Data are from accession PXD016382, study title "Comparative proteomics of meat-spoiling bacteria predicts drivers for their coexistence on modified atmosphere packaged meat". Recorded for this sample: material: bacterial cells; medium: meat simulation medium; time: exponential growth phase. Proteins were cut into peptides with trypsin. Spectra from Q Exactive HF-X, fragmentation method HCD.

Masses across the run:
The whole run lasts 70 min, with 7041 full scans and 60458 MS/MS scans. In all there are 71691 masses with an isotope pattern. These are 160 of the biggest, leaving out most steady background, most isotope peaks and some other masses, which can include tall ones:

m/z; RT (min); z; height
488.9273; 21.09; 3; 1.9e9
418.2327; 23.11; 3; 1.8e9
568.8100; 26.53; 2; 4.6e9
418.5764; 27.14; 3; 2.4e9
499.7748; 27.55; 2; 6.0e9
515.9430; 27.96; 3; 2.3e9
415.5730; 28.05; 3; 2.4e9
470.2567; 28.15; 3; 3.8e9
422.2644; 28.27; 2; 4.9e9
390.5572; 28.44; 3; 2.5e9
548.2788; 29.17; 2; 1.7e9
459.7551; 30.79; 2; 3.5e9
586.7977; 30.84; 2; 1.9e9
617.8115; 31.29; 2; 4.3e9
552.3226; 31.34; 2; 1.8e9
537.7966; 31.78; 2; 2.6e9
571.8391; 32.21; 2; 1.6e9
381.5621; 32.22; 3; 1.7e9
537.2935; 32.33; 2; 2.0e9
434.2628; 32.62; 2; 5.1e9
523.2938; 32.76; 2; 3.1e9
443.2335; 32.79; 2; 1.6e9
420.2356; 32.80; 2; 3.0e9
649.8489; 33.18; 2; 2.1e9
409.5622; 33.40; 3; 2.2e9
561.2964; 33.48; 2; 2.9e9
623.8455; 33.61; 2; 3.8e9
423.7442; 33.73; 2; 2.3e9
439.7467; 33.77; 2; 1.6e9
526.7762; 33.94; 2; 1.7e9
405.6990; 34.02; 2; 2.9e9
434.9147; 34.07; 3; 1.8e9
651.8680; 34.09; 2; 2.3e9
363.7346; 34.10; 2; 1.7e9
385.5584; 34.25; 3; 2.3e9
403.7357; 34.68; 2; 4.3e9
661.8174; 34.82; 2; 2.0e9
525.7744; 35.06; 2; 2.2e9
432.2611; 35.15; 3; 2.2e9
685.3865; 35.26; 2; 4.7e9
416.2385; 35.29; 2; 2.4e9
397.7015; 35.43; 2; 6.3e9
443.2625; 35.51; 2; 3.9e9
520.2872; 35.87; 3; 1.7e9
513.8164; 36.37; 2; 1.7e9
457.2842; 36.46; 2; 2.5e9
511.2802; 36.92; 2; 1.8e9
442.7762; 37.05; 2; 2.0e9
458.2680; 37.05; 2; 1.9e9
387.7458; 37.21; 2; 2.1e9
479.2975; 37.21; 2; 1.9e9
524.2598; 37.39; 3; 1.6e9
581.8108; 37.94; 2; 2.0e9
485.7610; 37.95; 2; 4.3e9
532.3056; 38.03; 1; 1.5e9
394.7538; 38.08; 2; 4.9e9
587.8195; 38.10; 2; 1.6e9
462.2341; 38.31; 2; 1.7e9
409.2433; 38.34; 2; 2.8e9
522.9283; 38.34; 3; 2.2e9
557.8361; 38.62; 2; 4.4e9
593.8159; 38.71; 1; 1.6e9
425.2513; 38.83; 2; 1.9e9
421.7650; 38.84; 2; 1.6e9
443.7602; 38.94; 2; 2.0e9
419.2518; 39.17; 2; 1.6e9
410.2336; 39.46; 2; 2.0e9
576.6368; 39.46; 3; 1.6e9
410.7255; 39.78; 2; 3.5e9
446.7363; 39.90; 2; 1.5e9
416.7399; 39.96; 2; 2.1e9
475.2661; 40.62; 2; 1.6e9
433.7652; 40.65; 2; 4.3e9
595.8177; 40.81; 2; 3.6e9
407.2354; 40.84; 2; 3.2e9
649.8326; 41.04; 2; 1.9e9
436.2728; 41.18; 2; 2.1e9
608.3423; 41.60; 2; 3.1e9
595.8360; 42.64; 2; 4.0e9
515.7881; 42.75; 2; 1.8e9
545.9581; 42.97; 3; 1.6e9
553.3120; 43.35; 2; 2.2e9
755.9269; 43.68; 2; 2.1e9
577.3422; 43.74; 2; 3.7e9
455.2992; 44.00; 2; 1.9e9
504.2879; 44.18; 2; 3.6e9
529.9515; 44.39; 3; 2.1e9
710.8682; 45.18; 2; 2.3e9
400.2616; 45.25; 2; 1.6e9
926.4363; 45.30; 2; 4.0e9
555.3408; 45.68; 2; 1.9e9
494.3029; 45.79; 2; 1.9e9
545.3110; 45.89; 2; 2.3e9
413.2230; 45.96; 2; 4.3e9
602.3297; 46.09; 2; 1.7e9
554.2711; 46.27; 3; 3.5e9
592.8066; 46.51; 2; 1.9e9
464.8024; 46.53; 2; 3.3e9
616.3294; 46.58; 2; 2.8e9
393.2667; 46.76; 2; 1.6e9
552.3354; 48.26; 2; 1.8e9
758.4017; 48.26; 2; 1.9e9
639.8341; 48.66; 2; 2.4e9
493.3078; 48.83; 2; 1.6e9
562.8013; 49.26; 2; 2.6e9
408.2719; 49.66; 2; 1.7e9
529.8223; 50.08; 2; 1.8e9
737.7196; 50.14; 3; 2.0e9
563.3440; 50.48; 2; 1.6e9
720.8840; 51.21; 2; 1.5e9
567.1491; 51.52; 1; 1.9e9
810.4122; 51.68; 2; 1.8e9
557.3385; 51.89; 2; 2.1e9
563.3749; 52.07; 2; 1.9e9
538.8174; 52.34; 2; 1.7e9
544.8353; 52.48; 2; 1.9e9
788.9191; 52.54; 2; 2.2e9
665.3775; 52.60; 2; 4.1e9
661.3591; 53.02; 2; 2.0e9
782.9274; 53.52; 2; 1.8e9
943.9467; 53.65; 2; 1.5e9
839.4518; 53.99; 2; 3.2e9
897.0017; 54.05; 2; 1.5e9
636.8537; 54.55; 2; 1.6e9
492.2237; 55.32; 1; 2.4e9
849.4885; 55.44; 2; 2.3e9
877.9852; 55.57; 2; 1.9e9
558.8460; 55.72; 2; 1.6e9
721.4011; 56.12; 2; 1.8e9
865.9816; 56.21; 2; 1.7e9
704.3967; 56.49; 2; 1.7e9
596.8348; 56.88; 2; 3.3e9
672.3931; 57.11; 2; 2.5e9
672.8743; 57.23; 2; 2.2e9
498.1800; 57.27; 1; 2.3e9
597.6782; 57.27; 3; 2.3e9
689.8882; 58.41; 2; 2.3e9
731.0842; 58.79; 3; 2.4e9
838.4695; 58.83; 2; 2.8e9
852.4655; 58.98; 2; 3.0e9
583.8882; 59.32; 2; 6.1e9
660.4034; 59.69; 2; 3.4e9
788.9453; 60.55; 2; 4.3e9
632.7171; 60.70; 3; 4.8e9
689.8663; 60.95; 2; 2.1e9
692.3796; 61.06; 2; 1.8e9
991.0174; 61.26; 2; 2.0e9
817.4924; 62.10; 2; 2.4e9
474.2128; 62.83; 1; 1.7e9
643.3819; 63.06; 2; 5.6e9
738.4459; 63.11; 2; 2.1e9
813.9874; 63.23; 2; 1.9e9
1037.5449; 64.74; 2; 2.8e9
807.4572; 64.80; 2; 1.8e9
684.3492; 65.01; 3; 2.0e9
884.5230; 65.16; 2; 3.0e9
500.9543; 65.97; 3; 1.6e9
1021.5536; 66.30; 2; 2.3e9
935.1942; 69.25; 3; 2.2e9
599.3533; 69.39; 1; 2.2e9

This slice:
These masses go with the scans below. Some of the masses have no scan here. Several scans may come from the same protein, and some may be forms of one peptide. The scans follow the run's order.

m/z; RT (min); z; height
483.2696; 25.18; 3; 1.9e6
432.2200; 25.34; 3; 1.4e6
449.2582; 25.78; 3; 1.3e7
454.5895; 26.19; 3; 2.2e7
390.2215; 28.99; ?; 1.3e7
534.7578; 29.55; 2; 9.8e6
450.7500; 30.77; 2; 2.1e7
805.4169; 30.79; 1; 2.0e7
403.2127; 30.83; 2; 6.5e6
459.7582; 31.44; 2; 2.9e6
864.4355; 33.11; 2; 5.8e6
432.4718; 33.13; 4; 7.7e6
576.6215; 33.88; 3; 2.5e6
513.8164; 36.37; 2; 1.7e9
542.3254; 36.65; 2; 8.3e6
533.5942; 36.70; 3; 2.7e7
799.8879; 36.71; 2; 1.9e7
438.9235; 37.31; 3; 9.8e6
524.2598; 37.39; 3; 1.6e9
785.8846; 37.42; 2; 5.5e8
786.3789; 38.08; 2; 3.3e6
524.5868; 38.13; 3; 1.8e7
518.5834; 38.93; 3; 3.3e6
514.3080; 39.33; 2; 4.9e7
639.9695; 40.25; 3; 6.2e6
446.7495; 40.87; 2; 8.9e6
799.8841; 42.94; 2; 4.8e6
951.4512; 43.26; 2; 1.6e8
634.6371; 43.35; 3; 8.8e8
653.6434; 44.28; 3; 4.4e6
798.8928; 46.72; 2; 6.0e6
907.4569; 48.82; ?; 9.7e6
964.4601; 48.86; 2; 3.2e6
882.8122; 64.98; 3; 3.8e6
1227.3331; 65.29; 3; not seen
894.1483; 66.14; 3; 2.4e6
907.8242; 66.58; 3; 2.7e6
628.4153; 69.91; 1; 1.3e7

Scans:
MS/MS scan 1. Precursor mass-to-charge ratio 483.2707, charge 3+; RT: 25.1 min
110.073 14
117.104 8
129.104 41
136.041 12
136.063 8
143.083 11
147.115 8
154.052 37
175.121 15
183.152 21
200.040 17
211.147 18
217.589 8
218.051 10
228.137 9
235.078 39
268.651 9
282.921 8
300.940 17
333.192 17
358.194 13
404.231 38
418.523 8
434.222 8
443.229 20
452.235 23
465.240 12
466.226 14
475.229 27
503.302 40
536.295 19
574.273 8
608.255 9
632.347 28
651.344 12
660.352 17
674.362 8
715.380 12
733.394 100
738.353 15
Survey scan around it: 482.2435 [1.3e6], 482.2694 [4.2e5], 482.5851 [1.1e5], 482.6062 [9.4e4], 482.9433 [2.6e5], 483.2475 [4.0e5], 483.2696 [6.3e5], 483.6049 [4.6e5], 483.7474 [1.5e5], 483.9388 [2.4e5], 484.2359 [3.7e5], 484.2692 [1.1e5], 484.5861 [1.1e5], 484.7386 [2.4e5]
Identified fragments: none made
Assignment: no peptide assigned

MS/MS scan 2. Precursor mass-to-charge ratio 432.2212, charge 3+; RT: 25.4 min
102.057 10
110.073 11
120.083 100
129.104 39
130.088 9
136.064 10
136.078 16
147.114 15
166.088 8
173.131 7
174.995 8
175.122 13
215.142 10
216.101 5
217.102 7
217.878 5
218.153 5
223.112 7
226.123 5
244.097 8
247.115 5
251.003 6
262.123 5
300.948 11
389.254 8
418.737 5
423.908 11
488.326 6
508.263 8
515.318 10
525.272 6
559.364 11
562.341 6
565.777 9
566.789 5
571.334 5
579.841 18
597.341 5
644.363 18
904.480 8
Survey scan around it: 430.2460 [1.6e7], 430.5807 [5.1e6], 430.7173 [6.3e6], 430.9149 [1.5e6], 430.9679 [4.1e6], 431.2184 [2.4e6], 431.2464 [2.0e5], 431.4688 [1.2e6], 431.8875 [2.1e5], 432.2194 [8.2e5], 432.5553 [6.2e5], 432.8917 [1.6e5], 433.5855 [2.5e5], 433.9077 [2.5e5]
Identified fragments: y1 147.114, y3 389.254, y4 488.326, y5 559.364, y8 904.480, b2 262.123, y1-H2O 129.104, y1-NH3 130.088, y9-H2O(2+) 508.263, y10-NH3(2+) 565.777, imm(E) 102.057, imm(F) 120.083
Assignment: FNETDEAVNKK - 99%
Protein: Triosephosphate isomerase (tpiA, A0A1D2K0X9)

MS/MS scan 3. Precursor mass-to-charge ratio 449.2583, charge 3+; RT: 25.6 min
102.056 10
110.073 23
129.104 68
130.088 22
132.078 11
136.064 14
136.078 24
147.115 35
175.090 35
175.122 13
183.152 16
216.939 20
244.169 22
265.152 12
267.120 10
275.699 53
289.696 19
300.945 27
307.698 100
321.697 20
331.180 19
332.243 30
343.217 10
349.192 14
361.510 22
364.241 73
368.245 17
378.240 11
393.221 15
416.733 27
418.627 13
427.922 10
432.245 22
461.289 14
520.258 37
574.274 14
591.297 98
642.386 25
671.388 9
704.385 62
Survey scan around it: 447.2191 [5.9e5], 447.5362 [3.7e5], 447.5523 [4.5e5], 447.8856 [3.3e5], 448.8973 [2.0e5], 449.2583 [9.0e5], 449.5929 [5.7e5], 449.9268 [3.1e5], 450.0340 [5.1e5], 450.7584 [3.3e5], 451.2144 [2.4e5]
Identified fragments: y1 147.115, y2 349.192, y4 520.258, y5 591.297, y6 704.385, b3 432.245, b4(2+) 265.152, b5 642.386, b5(2+) 321.697, b6(2+) 378.240, y1-H2O 129.104, y1-NH3 130.088, y2-H2O 331.180, y5-NH3 574.274, b3-CH4SO 368.245, parent-CH4SO(3+) 427.922
Assignment: M(ox)RKPIIAGNW(ox)K - 90%
Protein: Triosephosphate isomerase (tpiA, A0A1D2K0X9)

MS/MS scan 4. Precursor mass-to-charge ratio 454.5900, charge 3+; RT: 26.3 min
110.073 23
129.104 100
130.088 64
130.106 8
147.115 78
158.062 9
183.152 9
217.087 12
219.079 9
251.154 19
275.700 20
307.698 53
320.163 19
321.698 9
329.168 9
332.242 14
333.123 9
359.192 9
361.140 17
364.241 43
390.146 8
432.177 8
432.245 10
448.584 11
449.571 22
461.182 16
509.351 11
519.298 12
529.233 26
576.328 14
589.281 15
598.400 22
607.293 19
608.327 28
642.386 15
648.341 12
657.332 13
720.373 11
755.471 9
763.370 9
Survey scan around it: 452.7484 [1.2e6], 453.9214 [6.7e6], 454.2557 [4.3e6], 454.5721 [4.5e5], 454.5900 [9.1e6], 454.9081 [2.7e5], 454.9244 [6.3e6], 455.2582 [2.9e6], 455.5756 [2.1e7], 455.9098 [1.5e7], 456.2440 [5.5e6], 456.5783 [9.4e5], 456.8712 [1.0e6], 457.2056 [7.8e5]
Identified fragments: y1 147.115, y5 607.293, y6 720.373, b3 432.245, b5 642.386, b5(2+) 321.698, b6 755.471, b10(2+) 608.327, y1-H2O 129.104, y1-NH3 130.088, parent-H2O(3+) 448.584, int. GNW(diox) 390.146, int. AGNW(diox) 461.182
Assignment: M(ox)RKPIIAGNW(diox)K - 35%; alternatively none of these - 65%
Protein: Triosephosphate isomerase (tpiA, A0A1D2K0X9), if the peptide is right

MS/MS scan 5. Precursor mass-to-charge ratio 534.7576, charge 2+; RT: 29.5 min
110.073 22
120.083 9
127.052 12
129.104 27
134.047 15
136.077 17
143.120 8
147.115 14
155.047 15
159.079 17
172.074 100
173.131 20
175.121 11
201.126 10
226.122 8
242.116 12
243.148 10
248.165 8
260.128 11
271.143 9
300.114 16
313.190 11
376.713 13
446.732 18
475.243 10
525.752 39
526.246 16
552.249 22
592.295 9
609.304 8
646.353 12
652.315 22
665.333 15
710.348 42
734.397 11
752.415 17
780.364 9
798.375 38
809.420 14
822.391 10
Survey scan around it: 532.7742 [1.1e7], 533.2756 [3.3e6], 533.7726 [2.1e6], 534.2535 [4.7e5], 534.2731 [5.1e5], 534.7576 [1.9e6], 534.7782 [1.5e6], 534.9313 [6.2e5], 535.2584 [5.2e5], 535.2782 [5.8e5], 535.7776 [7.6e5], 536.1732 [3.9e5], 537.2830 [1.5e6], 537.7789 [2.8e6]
Identified fragments: y1 134.047, y7 798.375, b2 172.074, b3 271.143, b6 592.295, b8 822.391, y7-H2O 780.364, b2-NH3 155.047, a3 243.148, parent-H2O(2+) 525.752, parent-NH3(2+) 526.246, int. PSHTE 552.249, int. PSHTEI 665.333, imm(H) 110.073
Assignment: GNVPSHTEID - 99%
Protein: Triosephosphate isomerase (tpiA, A0A1D2K0X9)

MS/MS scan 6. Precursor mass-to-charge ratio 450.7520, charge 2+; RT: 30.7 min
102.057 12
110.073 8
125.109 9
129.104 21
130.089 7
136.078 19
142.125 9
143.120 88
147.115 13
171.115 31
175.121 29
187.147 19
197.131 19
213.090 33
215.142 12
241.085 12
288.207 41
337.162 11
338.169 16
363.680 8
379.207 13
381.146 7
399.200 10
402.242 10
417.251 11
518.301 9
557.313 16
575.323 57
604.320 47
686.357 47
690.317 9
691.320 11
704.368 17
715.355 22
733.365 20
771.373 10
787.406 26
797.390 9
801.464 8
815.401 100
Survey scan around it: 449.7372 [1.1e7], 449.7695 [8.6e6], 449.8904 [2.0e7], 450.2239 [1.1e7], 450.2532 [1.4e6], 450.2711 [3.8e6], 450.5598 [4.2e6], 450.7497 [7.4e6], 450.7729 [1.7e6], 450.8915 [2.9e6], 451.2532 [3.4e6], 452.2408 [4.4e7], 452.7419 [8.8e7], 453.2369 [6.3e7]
Identified fragments: y1 175.121, y2 288.207, y3 417.251, y4 518.301, y5 575.323, y6 686.357, y7 787.406, b2 215.142, y5-H2O 557.313, b2-H2O 197.131, a2 187.147, imm(E) 102.057
Assignment: LTE(-h2o)GTELR - 65%; alternatively LT(-h2o)EGTELR - 25%
The fragments leave the site open.
Protein: Triosephosphate isomerase (tpiA, A0A1D2K0X9)

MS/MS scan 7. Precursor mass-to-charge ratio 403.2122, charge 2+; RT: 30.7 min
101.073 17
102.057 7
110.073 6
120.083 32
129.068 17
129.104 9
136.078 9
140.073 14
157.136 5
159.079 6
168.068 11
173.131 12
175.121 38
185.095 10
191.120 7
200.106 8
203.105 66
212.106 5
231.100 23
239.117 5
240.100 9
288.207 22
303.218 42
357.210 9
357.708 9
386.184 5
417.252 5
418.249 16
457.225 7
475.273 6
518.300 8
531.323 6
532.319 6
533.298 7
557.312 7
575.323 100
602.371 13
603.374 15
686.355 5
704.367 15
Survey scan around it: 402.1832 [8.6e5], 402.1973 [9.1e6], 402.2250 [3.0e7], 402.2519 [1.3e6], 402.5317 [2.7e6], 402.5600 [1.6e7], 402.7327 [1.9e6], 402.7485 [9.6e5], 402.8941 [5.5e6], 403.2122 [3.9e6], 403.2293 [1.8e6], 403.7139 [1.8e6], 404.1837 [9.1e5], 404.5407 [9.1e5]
Identified fragments: y1 175.121, y2 288.207, y3 417.252, y4 518.300, y5 575.323, y6 704.367, b2 231.100, y5-H2O 557.312, y6-H2O 686.355, a2 203.105, int. GT 159.079, imm(E) 102.057
Assignment: TEGTELR - 99%
Protein: Triosephosphate isomerase (tpiA, A0A1D2K0X9)

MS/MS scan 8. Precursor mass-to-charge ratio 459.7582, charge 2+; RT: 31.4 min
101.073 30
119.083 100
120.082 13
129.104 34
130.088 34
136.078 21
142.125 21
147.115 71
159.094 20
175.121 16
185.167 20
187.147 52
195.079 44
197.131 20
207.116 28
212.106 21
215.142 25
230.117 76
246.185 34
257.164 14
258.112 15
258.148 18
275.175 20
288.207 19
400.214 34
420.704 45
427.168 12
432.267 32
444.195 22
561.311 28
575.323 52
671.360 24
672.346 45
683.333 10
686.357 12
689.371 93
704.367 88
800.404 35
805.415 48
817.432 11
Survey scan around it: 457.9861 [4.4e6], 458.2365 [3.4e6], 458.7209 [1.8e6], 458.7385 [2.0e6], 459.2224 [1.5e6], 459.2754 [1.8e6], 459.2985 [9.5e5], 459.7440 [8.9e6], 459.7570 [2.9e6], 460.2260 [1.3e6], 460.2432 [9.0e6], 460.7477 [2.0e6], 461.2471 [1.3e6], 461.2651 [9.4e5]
Compared with scan 7, this peptide measures about 113.09 Da heavier. Recurring here: scan 7's y1, y2, y5 and y6.
Identified fragments: y1 175.121, y2 288.207, y5 575.323, y6 704.367, y7 805.415, b2 215.142, y6-H2O 686.357, b2-H2O 197.131, a2 187.147
Assignment: LTEGTELR - 90%
Protein: Triosephosphate isomerase (tpiA, A0A1D2K0X9)
Probably co-isolated: TQQEWVK (2+, m/z 459.74): y1 147.115, b2 230.117, y2 246.185, y3 432.267, y4 561.311, y5 689.371, y6 817.432

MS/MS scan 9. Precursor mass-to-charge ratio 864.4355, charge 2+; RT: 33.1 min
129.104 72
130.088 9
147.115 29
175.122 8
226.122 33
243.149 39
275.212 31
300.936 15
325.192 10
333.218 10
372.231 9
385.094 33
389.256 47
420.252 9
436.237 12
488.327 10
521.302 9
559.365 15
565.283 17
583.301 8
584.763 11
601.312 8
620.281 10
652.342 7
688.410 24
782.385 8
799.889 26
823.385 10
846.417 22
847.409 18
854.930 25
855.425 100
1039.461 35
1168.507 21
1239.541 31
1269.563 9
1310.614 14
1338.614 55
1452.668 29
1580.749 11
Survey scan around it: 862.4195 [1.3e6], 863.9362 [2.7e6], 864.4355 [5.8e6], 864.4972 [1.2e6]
Identified fragments: y1 147.115, y2 275.212, y3 389.256, y4 488.327, y5 559.365, y6 688.410, b6 823.385, b8 1039.461, b9 1168.507, b9(2+) 584.763, b10 1239.541, b10(2+) 620.281, b11 1338.614, b12 1452.668, b13 1580.749, y1-H2O 129.104, y1-NH3 130.088, y3-NH3 372.231, y10-H2O(2+) 565.283, a11 1310.614, parent-H2O(2+) 854.930, parent-NH3(2+) 855.425, int. NK 243.149
Assignment: REFFNETDEAVNKK as its M+1 isotope - 99%
Protein: Triosephosphate isomerase (tpiA, A0A1D2K0X9)

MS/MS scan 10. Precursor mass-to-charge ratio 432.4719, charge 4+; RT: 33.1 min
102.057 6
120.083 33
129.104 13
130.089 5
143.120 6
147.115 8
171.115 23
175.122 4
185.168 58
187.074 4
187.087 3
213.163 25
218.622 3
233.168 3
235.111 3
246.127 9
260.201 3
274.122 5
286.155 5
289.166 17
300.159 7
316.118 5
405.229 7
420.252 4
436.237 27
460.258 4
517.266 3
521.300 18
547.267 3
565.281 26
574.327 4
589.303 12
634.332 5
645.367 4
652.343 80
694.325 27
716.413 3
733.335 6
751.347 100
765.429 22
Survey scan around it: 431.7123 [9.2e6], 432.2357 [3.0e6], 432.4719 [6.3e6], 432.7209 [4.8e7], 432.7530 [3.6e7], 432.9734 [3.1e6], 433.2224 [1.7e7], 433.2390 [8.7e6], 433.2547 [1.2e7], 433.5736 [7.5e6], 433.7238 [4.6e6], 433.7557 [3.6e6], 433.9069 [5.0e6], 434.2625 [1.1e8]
Identified fragments: none made
Assignment: unidentified

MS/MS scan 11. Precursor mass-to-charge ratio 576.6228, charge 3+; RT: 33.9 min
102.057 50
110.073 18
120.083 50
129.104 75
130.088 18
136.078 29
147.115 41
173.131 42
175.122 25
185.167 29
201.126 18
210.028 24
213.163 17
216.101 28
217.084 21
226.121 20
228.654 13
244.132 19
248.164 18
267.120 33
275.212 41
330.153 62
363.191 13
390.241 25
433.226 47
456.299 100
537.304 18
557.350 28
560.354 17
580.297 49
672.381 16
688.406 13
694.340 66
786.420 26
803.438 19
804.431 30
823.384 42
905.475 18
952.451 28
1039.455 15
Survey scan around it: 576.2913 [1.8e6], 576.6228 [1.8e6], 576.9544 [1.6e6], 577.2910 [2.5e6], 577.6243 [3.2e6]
Identified fragments: y1 147.115, y2 275.212, y3 390.241, y5 560.354, y7 804.431, y8 905.475, b3 433.226, b4 580.297, b5 694.340, b6 823.384, b8 1039.455, y1-H2O 129.104, y1-NH3 130.088, imm(E) 102.057, imm(F) 120.083
Assignment: REFFNETDEAVN(deam)KK - 99%
Protein: Triosephosphate isomerase (tpiA, A0A1D2K0X9)

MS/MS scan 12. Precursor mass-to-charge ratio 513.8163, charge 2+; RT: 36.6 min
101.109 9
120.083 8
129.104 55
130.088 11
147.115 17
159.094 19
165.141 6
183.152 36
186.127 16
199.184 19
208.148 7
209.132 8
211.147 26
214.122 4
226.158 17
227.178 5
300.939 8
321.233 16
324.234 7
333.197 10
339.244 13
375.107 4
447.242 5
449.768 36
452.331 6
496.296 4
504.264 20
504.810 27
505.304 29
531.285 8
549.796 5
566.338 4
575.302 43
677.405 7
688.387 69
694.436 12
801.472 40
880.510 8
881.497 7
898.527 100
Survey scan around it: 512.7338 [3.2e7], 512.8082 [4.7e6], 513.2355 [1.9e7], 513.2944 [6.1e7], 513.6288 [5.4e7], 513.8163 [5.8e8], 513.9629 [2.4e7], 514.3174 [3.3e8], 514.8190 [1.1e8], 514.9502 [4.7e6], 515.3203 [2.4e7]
Identified fragments: y1 147.115, y2 333.197, y3 447.242, y4 504.264, y5 575.302, y6 688.387, y7 801.472, y8 898.527, y8(2+) 449.768, b2 226.158, b3 339.244, b4 452.331, b7 694.436, b8 880.510, y1-H2O 129.104, y1-NH3 130.088, y8-NH3 881.497, b2-H2O 208.148, b2-NH3 209.132, b3-H2O 321.233, b7-NH3 677.405, a1 101.109, parent-H2O(2+) 504.810, parent-NH3(2+) 505.304, int. PI-CO 183.152, int. II-CO 199.184, int. PI 211.147, int. II 227.178, int. PII 324.234, int. PIIAGN 566.338, imm(W) 159.094
Assignment: KPIIAGNWK - 99%
Protein: Triosephosphate isomerase (tpiA, A0A1D2K0X9)

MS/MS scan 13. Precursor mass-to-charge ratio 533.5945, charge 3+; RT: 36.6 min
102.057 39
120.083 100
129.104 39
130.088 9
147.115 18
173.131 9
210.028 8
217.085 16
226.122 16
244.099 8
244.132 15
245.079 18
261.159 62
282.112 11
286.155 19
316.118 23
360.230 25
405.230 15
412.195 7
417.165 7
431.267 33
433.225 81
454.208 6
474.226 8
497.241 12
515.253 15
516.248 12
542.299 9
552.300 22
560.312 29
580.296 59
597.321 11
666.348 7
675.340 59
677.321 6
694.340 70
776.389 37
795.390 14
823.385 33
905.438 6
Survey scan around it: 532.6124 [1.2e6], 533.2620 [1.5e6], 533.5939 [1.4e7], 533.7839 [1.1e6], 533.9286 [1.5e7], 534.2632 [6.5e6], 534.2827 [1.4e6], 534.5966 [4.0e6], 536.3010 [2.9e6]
Compared with scan 11, the neutral mass is about 129.08 Da lighter. The peaks in common include that scan's b3, b4, b5, b6 and y1. Moved by the same mass: scan 11's y3 to 261.159 (y2 here), y5 to 431.267 (y4 here), y7 to 675.340 (y6 here), y8 to 776.389 (y7 here).
Identified fragments: y1 147.115, y2 261.159, y3 360.230, y4 431.267, y5 560.312, y6 675.340, y7 776.389, y8 905.438, b2 286.155, b3 433.225, b4 580.296, b5 694.340, b6 823.385, b6(2+) 412.195, y1-H2O 129.104, y1-NH3 130.088, y2-NH3 244.132, y5-H2O 542.299, b7-NH3(2+) 454.208, a3 405.230, a4 552.300, a5 666.348, a6 795.390, int. TD 217.085, int. DE 245.079, int. DEA 316.118, int. TDEA 417.165, imm(E) 102.057, imm(F) 120.083
Assignment: REFFNETDEAVNK - 99%
Protein: Triosephosphate isomerase (tpiA, A0A1D2K0X9)

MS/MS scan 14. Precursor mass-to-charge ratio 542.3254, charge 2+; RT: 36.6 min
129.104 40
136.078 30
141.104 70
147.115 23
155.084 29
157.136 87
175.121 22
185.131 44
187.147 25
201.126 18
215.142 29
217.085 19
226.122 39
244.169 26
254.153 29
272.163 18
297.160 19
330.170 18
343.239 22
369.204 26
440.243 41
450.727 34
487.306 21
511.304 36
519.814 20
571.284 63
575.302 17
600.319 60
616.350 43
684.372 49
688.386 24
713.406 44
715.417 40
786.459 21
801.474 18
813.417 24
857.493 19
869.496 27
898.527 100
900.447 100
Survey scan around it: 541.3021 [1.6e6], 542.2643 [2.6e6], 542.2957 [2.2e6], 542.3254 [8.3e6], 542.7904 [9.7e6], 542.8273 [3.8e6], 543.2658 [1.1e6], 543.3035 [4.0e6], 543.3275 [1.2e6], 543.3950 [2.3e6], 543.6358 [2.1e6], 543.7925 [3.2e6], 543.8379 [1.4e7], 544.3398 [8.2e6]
Identified fragments: y1 147.115, y5 575.302, y6 688.386, y7 801.474, y8 898.527, y1-H2O 129.104
Assignment: (cam)-KPIIAGNWK - 20%; alternatively K(cam)PIIAGNWK - 15%; alternatively none of these - 65%
The fragments leave the site open.
Protein: Triosephosphate isomerase (tpiA, A0A1D2K0X9), if the peptide is right

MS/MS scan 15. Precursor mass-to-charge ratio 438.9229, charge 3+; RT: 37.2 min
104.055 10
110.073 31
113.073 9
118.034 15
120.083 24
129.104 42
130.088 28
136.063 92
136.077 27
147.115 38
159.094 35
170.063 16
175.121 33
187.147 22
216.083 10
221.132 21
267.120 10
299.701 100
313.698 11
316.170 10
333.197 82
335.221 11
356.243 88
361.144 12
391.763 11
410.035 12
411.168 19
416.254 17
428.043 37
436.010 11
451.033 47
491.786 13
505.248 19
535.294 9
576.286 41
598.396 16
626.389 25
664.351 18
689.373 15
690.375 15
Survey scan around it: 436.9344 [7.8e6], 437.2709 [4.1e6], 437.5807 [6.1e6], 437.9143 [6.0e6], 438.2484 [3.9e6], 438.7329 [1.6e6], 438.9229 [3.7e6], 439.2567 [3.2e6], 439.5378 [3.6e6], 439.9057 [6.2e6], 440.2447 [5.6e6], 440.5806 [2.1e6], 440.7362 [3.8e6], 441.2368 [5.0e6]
Identified fragments: y1 147.115, y2 333.197, y4 505.248, y5 576.286, y6 689.373, b3 416.254, b5 626.389, b5(2+) 313.698, b9(2+) 491.786, y1-H2O 129.104, y1-NH3 130.088, y2-NH3 316.170, a5 598.396, imm(M) 104.055, imm(W) 159.094
Assignment: MRKPIIAGN(deam)WK - 98%
Protein: Triosephosphate isomerase (tpiA, A0A1D2K0X9)

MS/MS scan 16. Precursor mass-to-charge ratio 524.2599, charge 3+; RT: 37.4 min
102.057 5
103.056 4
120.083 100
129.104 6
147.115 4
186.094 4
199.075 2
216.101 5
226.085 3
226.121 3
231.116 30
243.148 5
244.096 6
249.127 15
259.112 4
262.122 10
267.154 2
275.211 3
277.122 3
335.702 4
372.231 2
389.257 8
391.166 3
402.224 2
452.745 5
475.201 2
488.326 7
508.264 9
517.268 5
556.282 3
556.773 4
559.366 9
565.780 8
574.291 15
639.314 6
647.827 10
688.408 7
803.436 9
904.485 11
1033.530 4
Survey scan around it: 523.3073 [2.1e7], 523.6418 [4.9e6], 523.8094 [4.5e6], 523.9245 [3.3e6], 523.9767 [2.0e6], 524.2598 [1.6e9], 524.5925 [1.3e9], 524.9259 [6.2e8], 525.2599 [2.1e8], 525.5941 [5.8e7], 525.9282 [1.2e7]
Compared with scan 2, this peptide measures about 276.12 Da heavier. Shared peaks include scan 2's y1, y3, y4, y5 and y8.
Identified fragments: y1 147.115, y2 275.211, y3 389.257, y4 488.326, y5 559.366, y6 688.408, y7 803.436, y7(2+) 402.224, y8 904.485, y8(2+) 452.745, y9 1033.530, y9(2+) 517.268, y10(2+) 574.291, y11(2+) 647.827, b2 277.122, y1-H2O 129.104, y3-NH3 372.231, y6-H2O(2+) 335.702, y9-H2O(2+) 508.264, y10-NH3(2+) 565.780, y11-NH3(2+) 639.314, b2-H2O 259.112, a1 102.057, a2 249.127, int. NE-CO 216.101, int. NE-H2O 226.085, int. NK 243.148, int. NE 244.096, int. FN 262.122, int. FNE 391.166, imm(F) 120.083
Assignment: EFFNETDEAVNKK - 99%
Protein: Triosephosphate isomerase (tpiA, A0A1D2K0X9)

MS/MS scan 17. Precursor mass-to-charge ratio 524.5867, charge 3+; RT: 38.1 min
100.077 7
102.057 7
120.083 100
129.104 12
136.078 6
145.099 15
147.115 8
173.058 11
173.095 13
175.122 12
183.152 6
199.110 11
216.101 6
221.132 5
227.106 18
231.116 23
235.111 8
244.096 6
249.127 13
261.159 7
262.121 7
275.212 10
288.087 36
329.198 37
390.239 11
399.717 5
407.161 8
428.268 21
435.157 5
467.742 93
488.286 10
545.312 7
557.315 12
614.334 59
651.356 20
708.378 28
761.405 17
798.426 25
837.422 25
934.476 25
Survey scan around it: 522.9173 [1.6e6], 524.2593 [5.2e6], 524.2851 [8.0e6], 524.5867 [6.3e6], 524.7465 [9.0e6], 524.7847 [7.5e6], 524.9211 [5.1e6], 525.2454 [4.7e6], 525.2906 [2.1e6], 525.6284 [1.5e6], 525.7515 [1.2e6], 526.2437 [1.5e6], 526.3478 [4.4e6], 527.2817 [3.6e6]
Identified fragments: none made
Assignment: unknown

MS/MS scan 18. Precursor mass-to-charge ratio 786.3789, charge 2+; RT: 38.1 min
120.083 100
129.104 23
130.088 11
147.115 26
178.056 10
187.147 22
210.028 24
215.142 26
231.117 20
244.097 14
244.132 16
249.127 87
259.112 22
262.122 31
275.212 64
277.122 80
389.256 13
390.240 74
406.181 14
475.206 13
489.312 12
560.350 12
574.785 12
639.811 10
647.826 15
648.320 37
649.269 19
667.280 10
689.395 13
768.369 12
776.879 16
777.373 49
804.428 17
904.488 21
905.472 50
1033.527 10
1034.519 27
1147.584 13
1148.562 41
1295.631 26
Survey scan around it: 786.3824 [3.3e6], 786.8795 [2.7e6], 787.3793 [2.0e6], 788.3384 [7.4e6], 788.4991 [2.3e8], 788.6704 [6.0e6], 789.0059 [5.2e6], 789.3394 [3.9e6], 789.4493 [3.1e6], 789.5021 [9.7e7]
Relative to scan 16, this peptide measures about 0.99 Da heavier. Shared peaks include that scan's b2, y1 and y2. Moved by the same mass: scan 16's y3 to 390.240, y4 to 489.312, y5 to 560.350, y6 to 689.395, y7 to 804.428.
Identified fragments: y1 147.115, y2 275.212, y3 390.240, y4 489.312, y5 560.350, y6 689.395, y7 804.428, y8 905.472, y9 1034.519, y10 1148.562, y10(2+) 574.785, y11 1295.631, y11(2+) 648.320, b2 277.122, b5 667.280, y1-H2O 129.104, y1-NH3 130.088, y11-NH3(2+) 639.811, b2-H2O 259.112, b3-H2O 406.181, b5-H2O 649.269, a2 249.127, parent-H2O(2+) 777.373, int. NE 244.097, int. N(deam)K 244.132, int. FN 262.122, imm(F) 120.083
Assignment: EFFNETDEAVN(deam)KK - 98%
Protein: Triosephosphate isomerase (tpiA, A0A1D2K0X9)

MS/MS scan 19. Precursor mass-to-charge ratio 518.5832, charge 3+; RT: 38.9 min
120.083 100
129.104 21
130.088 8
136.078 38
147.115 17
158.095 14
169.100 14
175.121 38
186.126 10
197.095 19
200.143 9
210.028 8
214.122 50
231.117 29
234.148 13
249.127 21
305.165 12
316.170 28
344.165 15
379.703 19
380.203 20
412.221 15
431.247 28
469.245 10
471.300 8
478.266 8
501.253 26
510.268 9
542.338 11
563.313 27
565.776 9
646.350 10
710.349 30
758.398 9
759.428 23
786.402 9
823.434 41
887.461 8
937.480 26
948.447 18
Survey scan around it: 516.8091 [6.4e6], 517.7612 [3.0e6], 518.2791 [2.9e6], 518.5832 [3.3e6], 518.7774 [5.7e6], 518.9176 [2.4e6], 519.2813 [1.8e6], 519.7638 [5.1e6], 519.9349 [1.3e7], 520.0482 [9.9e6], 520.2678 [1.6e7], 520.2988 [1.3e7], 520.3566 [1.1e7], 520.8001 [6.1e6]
Against scan 16, the neutral mass is about 17.03 Da lighter. Recurring here: that scan's y1. Moved by the same mass, divided by the ion's charge: scan 16's y4 to 471.300, y5 to 542.338, y8 to 887.461, y10(2+) to 565.776.
Identified fragments: y1 147.115, y4 471.300, y5 542.338, y8 887.461, y10(2+) 565.776, y1-H2O 129.104, y1-NH3 130.088, a2 249.127, imm(F) 120.083
Assignment: EFFNETDEAVN(-nh3)KK - 70%; alternatively none of these - 30%
Protein: Triosephosphate isomerase (tpiA, A0A1D2K0X9), if the peptide is right

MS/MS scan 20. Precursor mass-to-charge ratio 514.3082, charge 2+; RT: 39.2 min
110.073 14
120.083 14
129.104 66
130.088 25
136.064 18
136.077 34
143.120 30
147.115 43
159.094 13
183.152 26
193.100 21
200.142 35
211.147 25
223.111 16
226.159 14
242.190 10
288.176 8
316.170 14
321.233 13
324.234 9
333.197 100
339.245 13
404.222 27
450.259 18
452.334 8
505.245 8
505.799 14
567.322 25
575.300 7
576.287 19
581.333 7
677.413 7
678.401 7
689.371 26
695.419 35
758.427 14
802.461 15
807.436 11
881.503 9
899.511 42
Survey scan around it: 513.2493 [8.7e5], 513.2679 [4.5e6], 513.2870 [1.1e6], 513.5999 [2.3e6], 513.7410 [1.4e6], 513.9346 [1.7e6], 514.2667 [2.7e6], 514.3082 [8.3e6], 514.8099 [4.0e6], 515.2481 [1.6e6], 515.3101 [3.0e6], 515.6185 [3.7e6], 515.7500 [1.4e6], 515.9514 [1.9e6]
Against scan 12, the neutral mass is about 0.98 Da heavier. Shared peaks include scan 12's b2, b3, b4, y1 and y2. Moved by the same mass: scan 12's b7 to 695.419, b8 to 881.503, y4 to 505.245, y5 to 576.287, y6 to 689.371.
Identified fragments: y1 147.115, y2 333.197, y4 505.245, y5 576.287, y6 689.371, y7 802.461, y8 899.511, y8(2+) 450.259, b2 226.159, b3 339.245, b4 452.334, b7 695.419, b8 881.503, y1-H2O 129.104, y1-NH3 130.088, y2-NH3 316.170, b3-H2O 321.233, b7-H2O 677.413, parent-NH3(2+) 505.799, int. PI-CO 183.152, int. PI 211.147, int. PII 324.234, int. PIIAGN(deam) 567.322, imm(W) 159.094
Assignment: KPIIAGN(deam)WK - 99%
Protein: Triosephosphate isomerase (tpiA, A0A1D2K0X9)

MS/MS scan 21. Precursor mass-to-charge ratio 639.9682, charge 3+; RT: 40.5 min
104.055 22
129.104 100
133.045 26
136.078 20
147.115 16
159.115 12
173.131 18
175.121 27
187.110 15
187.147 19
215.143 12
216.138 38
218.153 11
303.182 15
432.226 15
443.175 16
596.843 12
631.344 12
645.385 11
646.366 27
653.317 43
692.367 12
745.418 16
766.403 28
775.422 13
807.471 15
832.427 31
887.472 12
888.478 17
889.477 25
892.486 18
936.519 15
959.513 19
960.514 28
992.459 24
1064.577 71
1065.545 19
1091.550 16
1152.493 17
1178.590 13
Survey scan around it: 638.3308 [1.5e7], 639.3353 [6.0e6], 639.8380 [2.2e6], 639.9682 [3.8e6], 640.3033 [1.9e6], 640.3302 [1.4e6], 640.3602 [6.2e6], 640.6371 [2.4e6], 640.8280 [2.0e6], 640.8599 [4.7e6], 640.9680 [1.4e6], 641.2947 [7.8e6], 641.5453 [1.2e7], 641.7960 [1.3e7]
Identified fragments: y1 175.121, y2 303.182, y3 432.226, y5 646.366, y7 832.427, y8 992.459, y9 1152.493, b4 443.175, b6 653.317, b7 766.403, imm(M) 104.055, imm(C(cam)) 133.045
Assignment: HGM(ox)TPIIC(cam)C(cam)GETLEQR - 99%
Protein: Triosephosphate isomerase (tpiA, A0A1D2K0X9)

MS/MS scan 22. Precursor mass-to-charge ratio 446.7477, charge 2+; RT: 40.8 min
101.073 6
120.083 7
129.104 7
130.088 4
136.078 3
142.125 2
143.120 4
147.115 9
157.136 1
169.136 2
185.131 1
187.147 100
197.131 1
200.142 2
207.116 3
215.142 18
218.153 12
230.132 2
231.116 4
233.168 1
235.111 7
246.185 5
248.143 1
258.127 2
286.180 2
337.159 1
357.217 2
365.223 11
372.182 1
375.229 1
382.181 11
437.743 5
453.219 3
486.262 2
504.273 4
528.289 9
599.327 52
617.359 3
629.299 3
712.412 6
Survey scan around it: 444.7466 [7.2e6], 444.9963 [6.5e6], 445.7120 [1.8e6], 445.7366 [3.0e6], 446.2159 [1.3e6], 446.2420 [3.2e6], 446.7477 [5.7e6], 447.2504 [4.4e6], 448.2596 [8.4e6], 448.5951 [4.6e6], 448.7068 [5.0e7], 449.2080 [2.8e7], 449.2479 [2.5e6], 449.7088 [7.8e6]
Identified fragments: y1 147.115, y2 246.185, y3 375.229, y4 504.273, y5 617.359, y1-H2O 129.104, y1-NH3 130.088, y3-H2O 357.217, y4-H2O 486.262, b2-H2O 258.127, b5-H2O 629.299, a1 101.073, a2 248.143, parent-H2O(2+) 437.743, imm(F) 120.083
Assignment: QFIEEVK - 95%
Protein: Triosephosphate isomerase (tpiA, A0A1D2K0X9)

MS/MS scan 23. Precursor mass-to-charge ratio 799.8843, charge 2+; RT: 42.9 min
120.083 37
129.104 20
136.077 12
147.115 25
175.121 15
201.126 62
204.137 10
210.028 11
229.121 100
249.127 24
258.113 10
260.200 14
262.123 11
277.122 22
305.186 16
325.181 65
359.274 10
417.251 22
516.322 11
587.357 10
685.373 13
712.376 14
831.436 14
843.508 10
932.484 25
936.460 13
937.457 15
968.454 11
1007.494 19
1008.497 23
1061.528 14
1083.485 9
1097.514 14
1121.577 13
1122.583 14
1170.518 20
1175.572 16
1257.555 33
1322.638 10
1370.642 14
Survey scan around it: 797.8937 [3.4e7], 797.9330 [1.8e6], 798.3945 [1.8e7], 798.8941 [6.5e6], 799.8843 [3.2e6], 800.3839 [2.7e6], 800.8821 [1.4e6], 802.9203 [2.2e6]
Compared with scan 16, the neutral mass is about 28.00 Da heavier. Shared peaks include that scan's b2 and y1. Moved by the same mass: scan 16's y3 to 417.251, y4 to 516.322, y5 to 587.357, y7 to 831.436, y8 to 932.484.
Identified fragments: y1 147.115, y3 417.251, y4 516.322, y5 587.357, y7 831.436, y8 932.484, y9 1061.528, y10 1175.572, y11 1322.638, b2 277.122, y1-H2O 129.104, a2 249.127, imm(F) 120.083
Assignment: EFFNETDEAVNK(fo)K - 90%
Protein: Triosephosphate isomerase (tpiA, A0A1D2K0X9)

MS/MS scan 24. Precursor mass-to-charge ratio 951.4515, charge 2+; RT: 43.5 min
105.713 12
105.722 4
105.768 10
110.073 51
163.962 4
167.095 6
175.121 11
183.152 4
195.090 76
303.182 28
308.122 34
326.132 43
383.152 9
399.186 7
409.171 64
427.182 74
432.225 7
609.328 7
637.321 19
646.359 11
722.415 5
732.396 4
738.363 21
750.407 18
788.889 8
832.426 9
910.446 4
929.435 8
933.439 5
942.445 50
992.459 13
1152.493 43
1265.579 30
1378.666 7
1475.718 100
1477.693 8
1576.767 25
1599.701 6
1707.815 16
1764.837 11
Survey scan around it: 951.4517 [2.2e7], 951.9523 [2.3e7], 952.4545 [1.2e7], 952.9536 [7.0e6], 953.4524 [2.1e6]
Relative to scan 21, this peptide measures about 15.99 Da lighter. Shared peaks include that scan's y1, y2, y3, y5, y7, y8 and y9. Moved by the same mass: scan 21's b4 to 427.182, b6 to 637.321, b7 to 750.407.
Identified fragments: y1 175.121, y2 303.182, y3 432.225, y5 646.359, y7 832.426, y8 992.459, y9 1152.493, y10 1265.579, y11 1378.666, y12 1475.718, y12(2+) 738.363, y13 1576.767, y13(2+) 788.889, y14 1707.815, y15 1764.837, b2 195.090, b3 326.132, b4 427.182, b6 637.321, b7 750.407, b8 910.446, b3-H2O 308.122, b4-H2O 409.171, b7-H2O 732.396, a2 167.095, a4 399.186, a6 609.328, a7 722.415, parent-H2O(2+) 942.445, imm(H) 110.073
Assignment: HGMTPIIC(cam)C(cam)GETLEQR - 99%
Protein: Triosephosphate isomerase (tpiA, A0A1D2K0X9)

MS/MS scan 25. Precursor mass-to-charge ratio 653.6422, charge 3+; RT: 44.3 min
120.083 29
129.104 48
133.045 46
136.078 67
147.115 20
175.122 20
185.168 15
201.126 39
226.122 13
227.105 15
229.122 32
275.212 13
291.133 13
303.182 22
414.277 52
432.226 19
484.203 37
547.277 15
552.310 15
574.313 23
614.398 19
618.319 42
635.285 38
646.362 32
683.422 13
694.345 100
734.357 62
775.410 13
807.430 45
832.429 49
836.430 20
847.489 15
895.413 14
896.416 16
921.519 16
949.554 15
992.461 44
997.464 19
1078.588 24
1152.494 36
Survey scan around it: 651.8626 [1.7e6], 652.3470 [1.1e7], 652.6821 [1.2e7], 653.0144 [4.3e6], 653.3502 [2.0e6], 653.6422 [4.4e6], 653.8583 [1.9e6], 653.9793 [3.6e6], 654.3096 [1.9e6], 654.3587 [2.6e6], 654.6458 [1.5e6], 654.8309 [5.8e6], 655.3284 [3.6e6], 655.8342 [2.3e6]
Against scan 24, this peptide measures about 57.02 Da heavier. Shared peaks include that scan's y1, y2, y3, y5, y7, y8 and y9. Moved by the same mass: scan 24's b4 to 484.203, b6 to 694.345, b7 to 807.430.
Identified fragments: y1 175.122, y2 303.182, y3 432.226, y5 646.362, y6 775.410, y7 832.429, y8 992.461, y9 1152.494, b4 484.203, b5(2+) 291.133, b6 694.345, b7 807.430, imm(C(cam)) 133.045
Assignment: (cam)-HGMTPIIC(cam)C(cam)GETLEQR - 50%; alternatively H(cam)GMTPIIC(cam)C(cam)GETLEQR - 20%; alternatively none of these - 30%
The fragments leave the site open.
Protein: Triosephosphate isomerase (tpiA, A0A1D2K0X9), if the peptide is right

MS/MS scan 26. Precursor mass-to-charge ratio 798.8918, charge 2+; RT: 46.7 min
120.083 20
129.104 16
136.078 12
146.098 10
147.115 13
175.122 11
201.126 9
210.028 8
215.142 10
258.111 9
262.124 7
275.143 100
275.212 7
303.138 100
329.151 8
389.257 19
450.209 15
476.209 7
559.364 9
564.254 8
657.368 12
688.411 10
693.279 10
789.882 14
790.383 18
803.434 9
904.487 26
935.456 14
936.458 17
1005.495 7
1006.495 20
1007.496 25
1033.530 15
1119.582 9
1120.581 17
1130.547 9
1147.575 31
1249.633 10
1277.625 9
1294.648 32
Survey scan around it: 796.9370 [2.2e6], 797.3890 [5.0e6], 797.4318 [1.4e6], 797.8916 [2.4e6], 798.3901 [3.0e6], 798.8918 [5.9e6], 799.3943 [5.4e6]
Relative to scan 16, this peptide measures about 26.01 Da heavier. Recurring here: that scan's y1, y2, y3, y5, y6, y7, y8 and y9. Moved by the same mass: that scan's b2 to 303.138.
Identified fragments: y1 147.115, y2 275.212, y3 389.257, y5 559.364, y6 688.411, y7 803.434, y8 904.487, y9 1033.530, y10 1147.575, y11 1294.648, b2 303.138, b3 450.209, b4 564.254, y1-H2O 129.104, y10-NH3 1130.547, y11-NH3 1277.625, a2 275.143, parent-H2O(2+) 789.882, parent-NH3(2+) 790.383, int. FN 262.124, imm(F) 120.083
Assignment: (+26)-EFFNETDEAVNKK - 90%
Protein: Triosephosphate isomerase (tpiA, A0A1D2K0X9)

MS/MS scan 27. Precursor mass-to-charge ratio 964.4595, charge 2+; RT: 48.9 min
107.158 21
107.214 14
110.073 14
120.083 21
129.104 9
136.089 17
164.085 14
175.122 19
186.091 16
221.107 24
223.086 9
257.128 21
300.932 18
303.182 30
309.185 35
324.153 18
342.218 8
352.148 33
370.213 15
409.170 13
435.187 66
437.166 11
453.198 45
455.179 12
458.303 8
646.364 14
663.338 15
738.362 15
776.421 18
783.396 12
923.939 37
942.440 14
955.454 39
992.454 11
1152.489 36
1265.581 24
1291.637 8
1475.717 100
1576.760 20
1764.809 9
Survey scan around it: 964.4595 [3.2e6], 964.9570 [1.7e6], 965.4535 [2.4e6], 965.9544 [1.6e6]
Relative to scan 24, this peptide measures about 26.02 Da heavier. Shared peaks include scan 24's y5, y8, y9, y10, y12, y12(2+), y13 and y15. Moved by the same mass: that scan's b2 to 221.107, b3 to 352.148, b4 to 453.198, b6 to 663.338, b7 to 776.421.
Identified fragments: y1 175.122, y2 303.182, y5 646.364, y8 992.454, y9 1152.489, y10 1265.581, y12 1475.717, y12(2+) 738.362, y13 1576.760, y15 1764.809, b1 164.085, b2 221.107, b3 352.148, b4 453.198, b6 663.338, b7 776.421, b4-H2O 435.187, a1 136.089, a3 324.153, parent-H2O(2+) 955.454, imm(H) 110.073
Assignment: (+26)-HGMTPIIC(cam)C(cam)GETLEQR - 90%
Protein: Triosephosphate isomerase (tpiA, A0A1D2K0X9)

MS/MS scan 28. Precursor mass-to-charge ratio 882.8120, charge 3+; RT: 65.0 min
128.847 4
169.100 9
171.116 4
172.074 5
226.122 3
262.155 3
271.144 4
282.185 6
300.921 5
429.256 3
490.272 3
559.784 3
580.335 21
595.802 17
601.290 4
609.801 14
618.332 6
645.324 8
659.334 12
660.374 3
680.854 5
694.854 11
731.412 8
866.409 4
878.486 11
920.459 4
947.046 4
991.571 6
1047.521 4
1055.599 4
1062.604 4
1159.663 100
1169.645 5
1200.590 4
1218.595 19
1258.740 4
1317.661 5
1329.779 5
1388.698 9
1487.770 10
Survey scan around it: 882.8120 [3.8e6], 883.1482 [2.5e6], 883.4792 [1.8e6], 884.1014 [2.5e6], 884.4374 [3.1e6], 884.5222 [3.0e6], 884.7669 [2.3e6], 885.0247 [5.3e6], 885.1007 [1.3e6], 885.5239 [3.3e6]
Identified fragments: y2 262.155, y4 490.272, y5 618.332, y6 731.412, y7 878.486, y8 991.571, y9 1062.604, y10 1159.663, y10(2+) 580.335, y11 1258.740, y12 1329.779, b2 172.074, b3 271.144, b12 1218.595, b12(2+) 609.801, b13 1317.661, b13(2+) 659.334, b14 1388.698, b14(2+) 694.854, b15 1487.770, b12-H2O 1200.590, b12-NH3(2+) 601.290, int. PA 169.100, int. VA 171.116, int. PAL 282.185, int. PALF 429.256
Assignment: GNVPSHTEID(-h2o)SVVAVPALFLQEVSR - 25%; alternatively GNVPSHT(-h2o)EIDSVVAVPALFLQEVSR - 20%; alternatively GNVPS(-h2o)HTEIDSVVAVPALFLQEVSR - 15%; alternatively GNVPSHTEIDS(-h2o)VVAVPALFLQEVSR - 15%; alternatively none of these - 25%
The fragments leave the site open.
Protein: Triosephosphate isomerase (tpiA, A0A1D2K0X9), if the peptide is right

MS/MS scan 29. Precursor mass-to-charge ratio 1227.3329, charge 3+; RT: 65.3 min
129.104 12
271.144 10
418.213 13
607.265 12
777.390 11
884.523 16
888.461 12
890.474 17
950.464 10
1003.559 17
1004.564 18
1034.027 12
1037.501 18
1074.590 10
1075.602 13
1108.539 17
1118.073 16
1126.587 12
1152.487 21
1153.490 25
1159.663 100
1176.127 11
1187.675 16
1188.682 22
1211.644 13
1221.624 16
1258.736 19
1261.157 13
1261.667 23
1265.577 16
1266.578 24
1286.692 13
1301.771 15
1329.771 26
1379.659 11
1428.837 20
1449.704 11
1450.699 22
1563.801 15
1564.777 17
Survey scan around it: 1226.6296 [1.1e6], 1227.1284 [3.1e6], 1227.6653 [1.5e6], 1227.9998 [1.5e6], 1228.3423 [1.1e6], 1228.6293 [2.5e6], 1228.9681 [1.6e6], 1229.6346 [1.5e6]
Identified fragments: y10 1159.663, y11 1258.736, y12 1329.771, y13 1428.837, b3 271.144, b4 418.213, b8 888.461, b12 1286.692, b21(2+) 1126.587, b22(2+) 1176.127, b23(2+) 1211.644, b24(2+) 1261.157, b21-NH3(2+) 1118.073, b24(2+)+i 1261.667
Assignment: AAQFIEEVKGNVPSHTEIDSVVAVPALFLQEVSR - 60%; alternatively none of these - 40%
Protein: Triosephosphate isomerase (tpiA, A0A1D2K0X9), if the peptide is right
Probably co-isolated: YKELQDIIAILGMDEISDEEK (2+, m/z 1226.63): y5 607.265, b6 777.390, b7 890.474, b8 1003.559, b9 1074.590, y10 1152.487, y11 1265.577, y13 1449.704

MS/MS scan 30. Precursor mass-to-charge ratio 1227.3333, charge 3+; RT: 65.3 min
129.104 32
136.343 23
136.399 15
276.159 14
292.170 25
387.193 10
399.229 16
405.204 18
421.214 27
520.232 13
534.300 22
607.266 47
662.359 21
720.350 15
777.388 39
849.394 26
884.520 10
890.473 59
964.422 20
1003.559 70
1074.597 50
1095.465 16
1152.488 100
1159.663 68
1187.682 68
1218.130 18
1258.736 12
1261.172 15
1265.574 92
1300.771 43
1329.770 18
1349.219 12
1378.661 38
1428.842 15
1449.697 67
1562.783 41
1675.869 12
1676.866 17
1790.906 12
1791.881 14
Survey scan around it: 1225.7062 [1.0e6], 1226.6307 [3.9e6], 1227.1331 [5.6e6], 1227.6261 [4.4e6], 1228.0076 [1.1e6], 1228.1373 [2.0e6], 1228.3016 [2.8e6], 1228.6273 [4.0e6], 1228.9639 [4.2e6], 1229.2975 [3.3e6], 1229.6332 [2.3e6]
Identified fragments: y10 1159.663, y11 1258.736, y12 1329.770, y13 1428.842, b24(2+) 1261.172
Assignment: AAQFIEEVKGNVPSHTEIDSVVAVPALFLQEVSR - 60%; alternatively none of these - 40%
Protein: Triosephosphate isomerase (tpiA, A0A1D2K0X9), if the peptide is right
Probably co-isolated: YKELQDIIAILGMDEISDEEK (2+, m/z 1226.63): y2 276.159, b2 292.170, y3 405.204, b3 421.214, y4 520.232, b4 534.300, y5 607.266, b5 662.359, y6 720.350, b6 777.388, y7 849.394, b7 890.473, y8 964.422, b8 1003.559, b9 1074.597, y9 1095.465, y10 1152.488, b10 1187.682, y11 1265.574, b11 1300.771, y12 1378.661, y13 1449.697, y14 1562.783, y15 1675.869, y16 1790.906

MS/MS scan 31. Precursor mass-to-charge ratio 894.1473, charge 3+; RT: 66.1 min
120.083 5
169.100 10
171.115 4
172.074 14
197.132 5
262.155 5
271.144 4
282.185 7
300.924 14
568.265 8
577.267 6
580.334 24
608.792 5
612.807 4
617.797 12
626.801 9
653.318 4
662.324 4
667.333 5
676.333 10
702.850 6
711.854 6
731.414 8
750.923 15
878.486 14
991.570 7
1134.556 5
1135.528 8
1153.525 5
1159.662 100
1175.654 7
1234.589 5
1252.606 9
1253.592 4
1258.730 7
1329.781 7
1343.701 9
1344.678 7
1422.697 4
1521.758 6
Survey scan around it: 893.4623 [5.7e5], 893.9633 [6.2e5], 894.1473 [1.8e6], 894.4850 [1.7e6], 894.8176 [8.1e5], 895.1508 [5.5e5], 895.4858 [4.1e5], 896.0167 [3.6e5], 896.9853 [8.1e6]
Identified fragments: y2 262.155, y6 731.414, y7 878.486, y8 991.570, y10 1159.662, y10(2+) 580.334, y11 1258.730, b2 172.074, b3 271.144, b11 1153.525, b11(2+) 577.267, b12 1252.606, b12(2+) 626.801, b13(2+) 676.333, b14 1422.697, b14(2+) 711.854, b11-H2O(2+) 568.265, b12-H2O 1234.589, b12-H2O(2+) 617.797, b13-H2O(2+) 667.333, b14-H2O(2+) 702.850, int. PA 169.100, int. VA 171.115, int. VP 197.132, int. PAL 282.185, imm(F) 120.083
Assignment: GNVPSH(ox)TEIDSVVAVPALFLQEVSR - 25%; alternatively GNVP(ox)SHTEIDSVVAVPALFLQEVSR - 15%; alternatively none of these - 60%
The fragments leave the site open.
Protein: Triosephosphate isomerase (tpiA, A0A1D2K0X9), if the peptide is right

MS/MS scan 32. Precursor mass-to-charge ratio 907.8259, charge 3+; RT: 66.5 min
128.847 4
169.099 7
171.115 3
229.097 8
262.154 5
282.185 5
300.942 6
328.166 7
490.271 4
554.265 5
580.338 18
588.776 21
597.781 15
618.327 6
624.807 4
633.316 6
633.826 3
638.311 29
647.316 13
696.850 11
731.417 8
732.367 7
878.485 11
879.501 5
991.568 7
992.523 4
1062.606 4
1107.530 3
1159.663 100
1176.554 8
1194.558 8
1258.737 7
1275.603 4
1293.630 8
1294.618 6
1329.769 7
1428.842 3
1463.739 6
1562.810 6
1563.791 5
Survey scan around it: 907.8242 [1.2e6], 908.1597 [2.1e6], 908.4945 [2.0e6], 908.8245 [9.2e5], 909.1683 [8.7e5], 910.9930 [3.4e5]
Identified fragments: y2 262.154, y4 490.271, y5 618.327, y6 731.417, y7 878.485, y8 991.568, y9 1062.606, y10 1159.663, y10(2+) 580.338, y11 1258.737, y12 1329.769, y13 1428.842, b2 229.097, b3 328.166, b10 1107.530, b10(2+) 554.265, b11 1194.558, b11(2+) 597.781, b12 1293.630, b12(2+) 647.316, b13(2+) 696.850, b14 1463.739, b14(2+) 732.367, b15 1562.810, b11-H2O 1176.554, b11-H2O(2+) 588.776, b12-H2O 1275.603, b12-H2O(2+) 638.311, int. PA 169.099, int. VA 171.115, int. PAL 282.185
Assignment: (cam)-GNVPSHTEIDSVVAVPALFLQEVSR - 65%; alternatively none of these - 35%
Protein: Triosephosphate isomerase (tpiA, A0A1D2K0X9), if the peptide is right

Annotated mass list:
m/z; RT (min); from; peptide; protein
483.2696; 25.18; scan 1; not assigned; -
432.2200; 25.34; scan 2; FNETDEAVNKK; tpiA
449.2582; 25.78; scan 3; M(ox)RKPIIAGNW(ox)K; tpiA
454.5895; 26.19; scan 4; M(ox)RKPIIAGNW(diox)K (only a guess); tpiA, if the peptide is right
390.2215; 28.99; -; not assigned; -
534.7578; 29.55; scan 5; GNVPSHTEID; tpiA
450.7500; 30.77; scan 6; LTE(-h2o)GTELR (site uncertain); tpiA
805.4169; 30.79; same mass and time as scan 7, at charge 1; TEGTELR; tpiA
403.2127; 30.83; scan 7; TEGTELR; tpiA
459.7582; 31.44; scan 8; LTEGTELR; tpiA
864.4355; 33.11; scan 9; REFFNETDEAVNKK as its M+1 isotope; tpiA
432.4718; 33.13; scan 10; not assigned; -
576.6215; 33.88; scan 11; REFFNETDEAVN(deam)KK; tpiA
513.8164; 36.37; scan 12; KPIIAGNWK; tpiA
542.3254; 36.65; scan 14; (cam)-KPIIAGNWK (only a guess); tpiA, if the peptide is right
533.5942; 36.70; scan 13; REFFNETDEAVNK; tpiA
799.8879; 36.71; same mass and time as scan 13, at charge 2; REFFNETDEAVNK; tpiA
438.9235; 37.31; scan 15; MRKPIIAGN(deam)WK; tpiA
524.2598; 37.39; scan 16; EFFNETDEAVNKK; tpiA
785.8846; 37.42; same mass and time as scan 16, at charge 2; EFFNETDEAVNKK; tpiA
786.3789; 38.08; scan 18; EFFNETDEAVN(deam)KK; tpiA
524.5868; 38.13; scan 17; not assigned; -
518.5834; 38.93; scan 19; EFFNETDEAVN(-nh3)KK (uncertain); tpiA, if the peptide is right
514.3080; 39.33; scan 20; KPIIAGN(deam)WK; tpiA
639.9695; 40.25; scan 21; HGM(ox)TPIIC(cam)C(cam)GETLEQR; tpiA
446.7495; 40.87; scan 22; QFIEEVK; tpiA
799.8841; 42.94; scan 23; EFFNETDEAVNK(fo)K; tpiA
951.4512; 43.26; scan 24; HGMTPIIC(cam)C(cam)GETLEQR; tpiA
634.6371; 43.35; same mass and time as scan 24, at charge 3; HGMTPIIC(cam)C(cam)GETLEQR; tpiA
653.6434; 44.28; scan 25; (cam)-HGMTPIIC(cam)C(cam)GETLEQR (uncertain); tpiA, if the peptide is right
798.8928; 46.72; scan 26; (+26)-EFFNETDEAVNKK; tpiA
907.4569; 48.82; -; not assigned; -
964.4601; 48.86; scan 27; (+26)-HGMTPIIC(cam)C(cam)GETLEQR; tpiA
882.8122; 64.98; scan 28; GNVPSHTEID(-h2o)SVVAVPALFLQEVSR (only a guess); tpiA, if the peptide is right
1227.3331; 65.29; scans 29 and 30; AAQFIEEVKGNVPSHTEIDSVVAVPALFLQEVSR (uncertain); tpiA, if the peptide is right
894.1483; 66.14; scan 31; GNVPSH(ox)TEIDSVVAVPALFLQEVSR (only a guess); tpiA, if the peptide is right
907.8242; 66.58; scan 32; (cam)-GNVPSHTEIDSVVAVPALFLQEVSR (uncertain); tpiA, if the peptide is right
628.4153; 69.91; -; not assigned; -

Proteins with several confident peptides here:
- Scans 2, 3, 5, 6, 7, 8, 9, 11, 12, 13, 15, 16, 18, 20, 21, 22, 23, 24, 26 and 27: 11 peptides of Triosephosphate isomerase (tpiA, A0A1D2K0X9). These scans cover residues 1-11, 21-37, 53-60, 99-112 and 119-134 of its 251 residues. Scans 4, 14, 19, 25, 28, 29, 30, 31 and 32 may belong here too.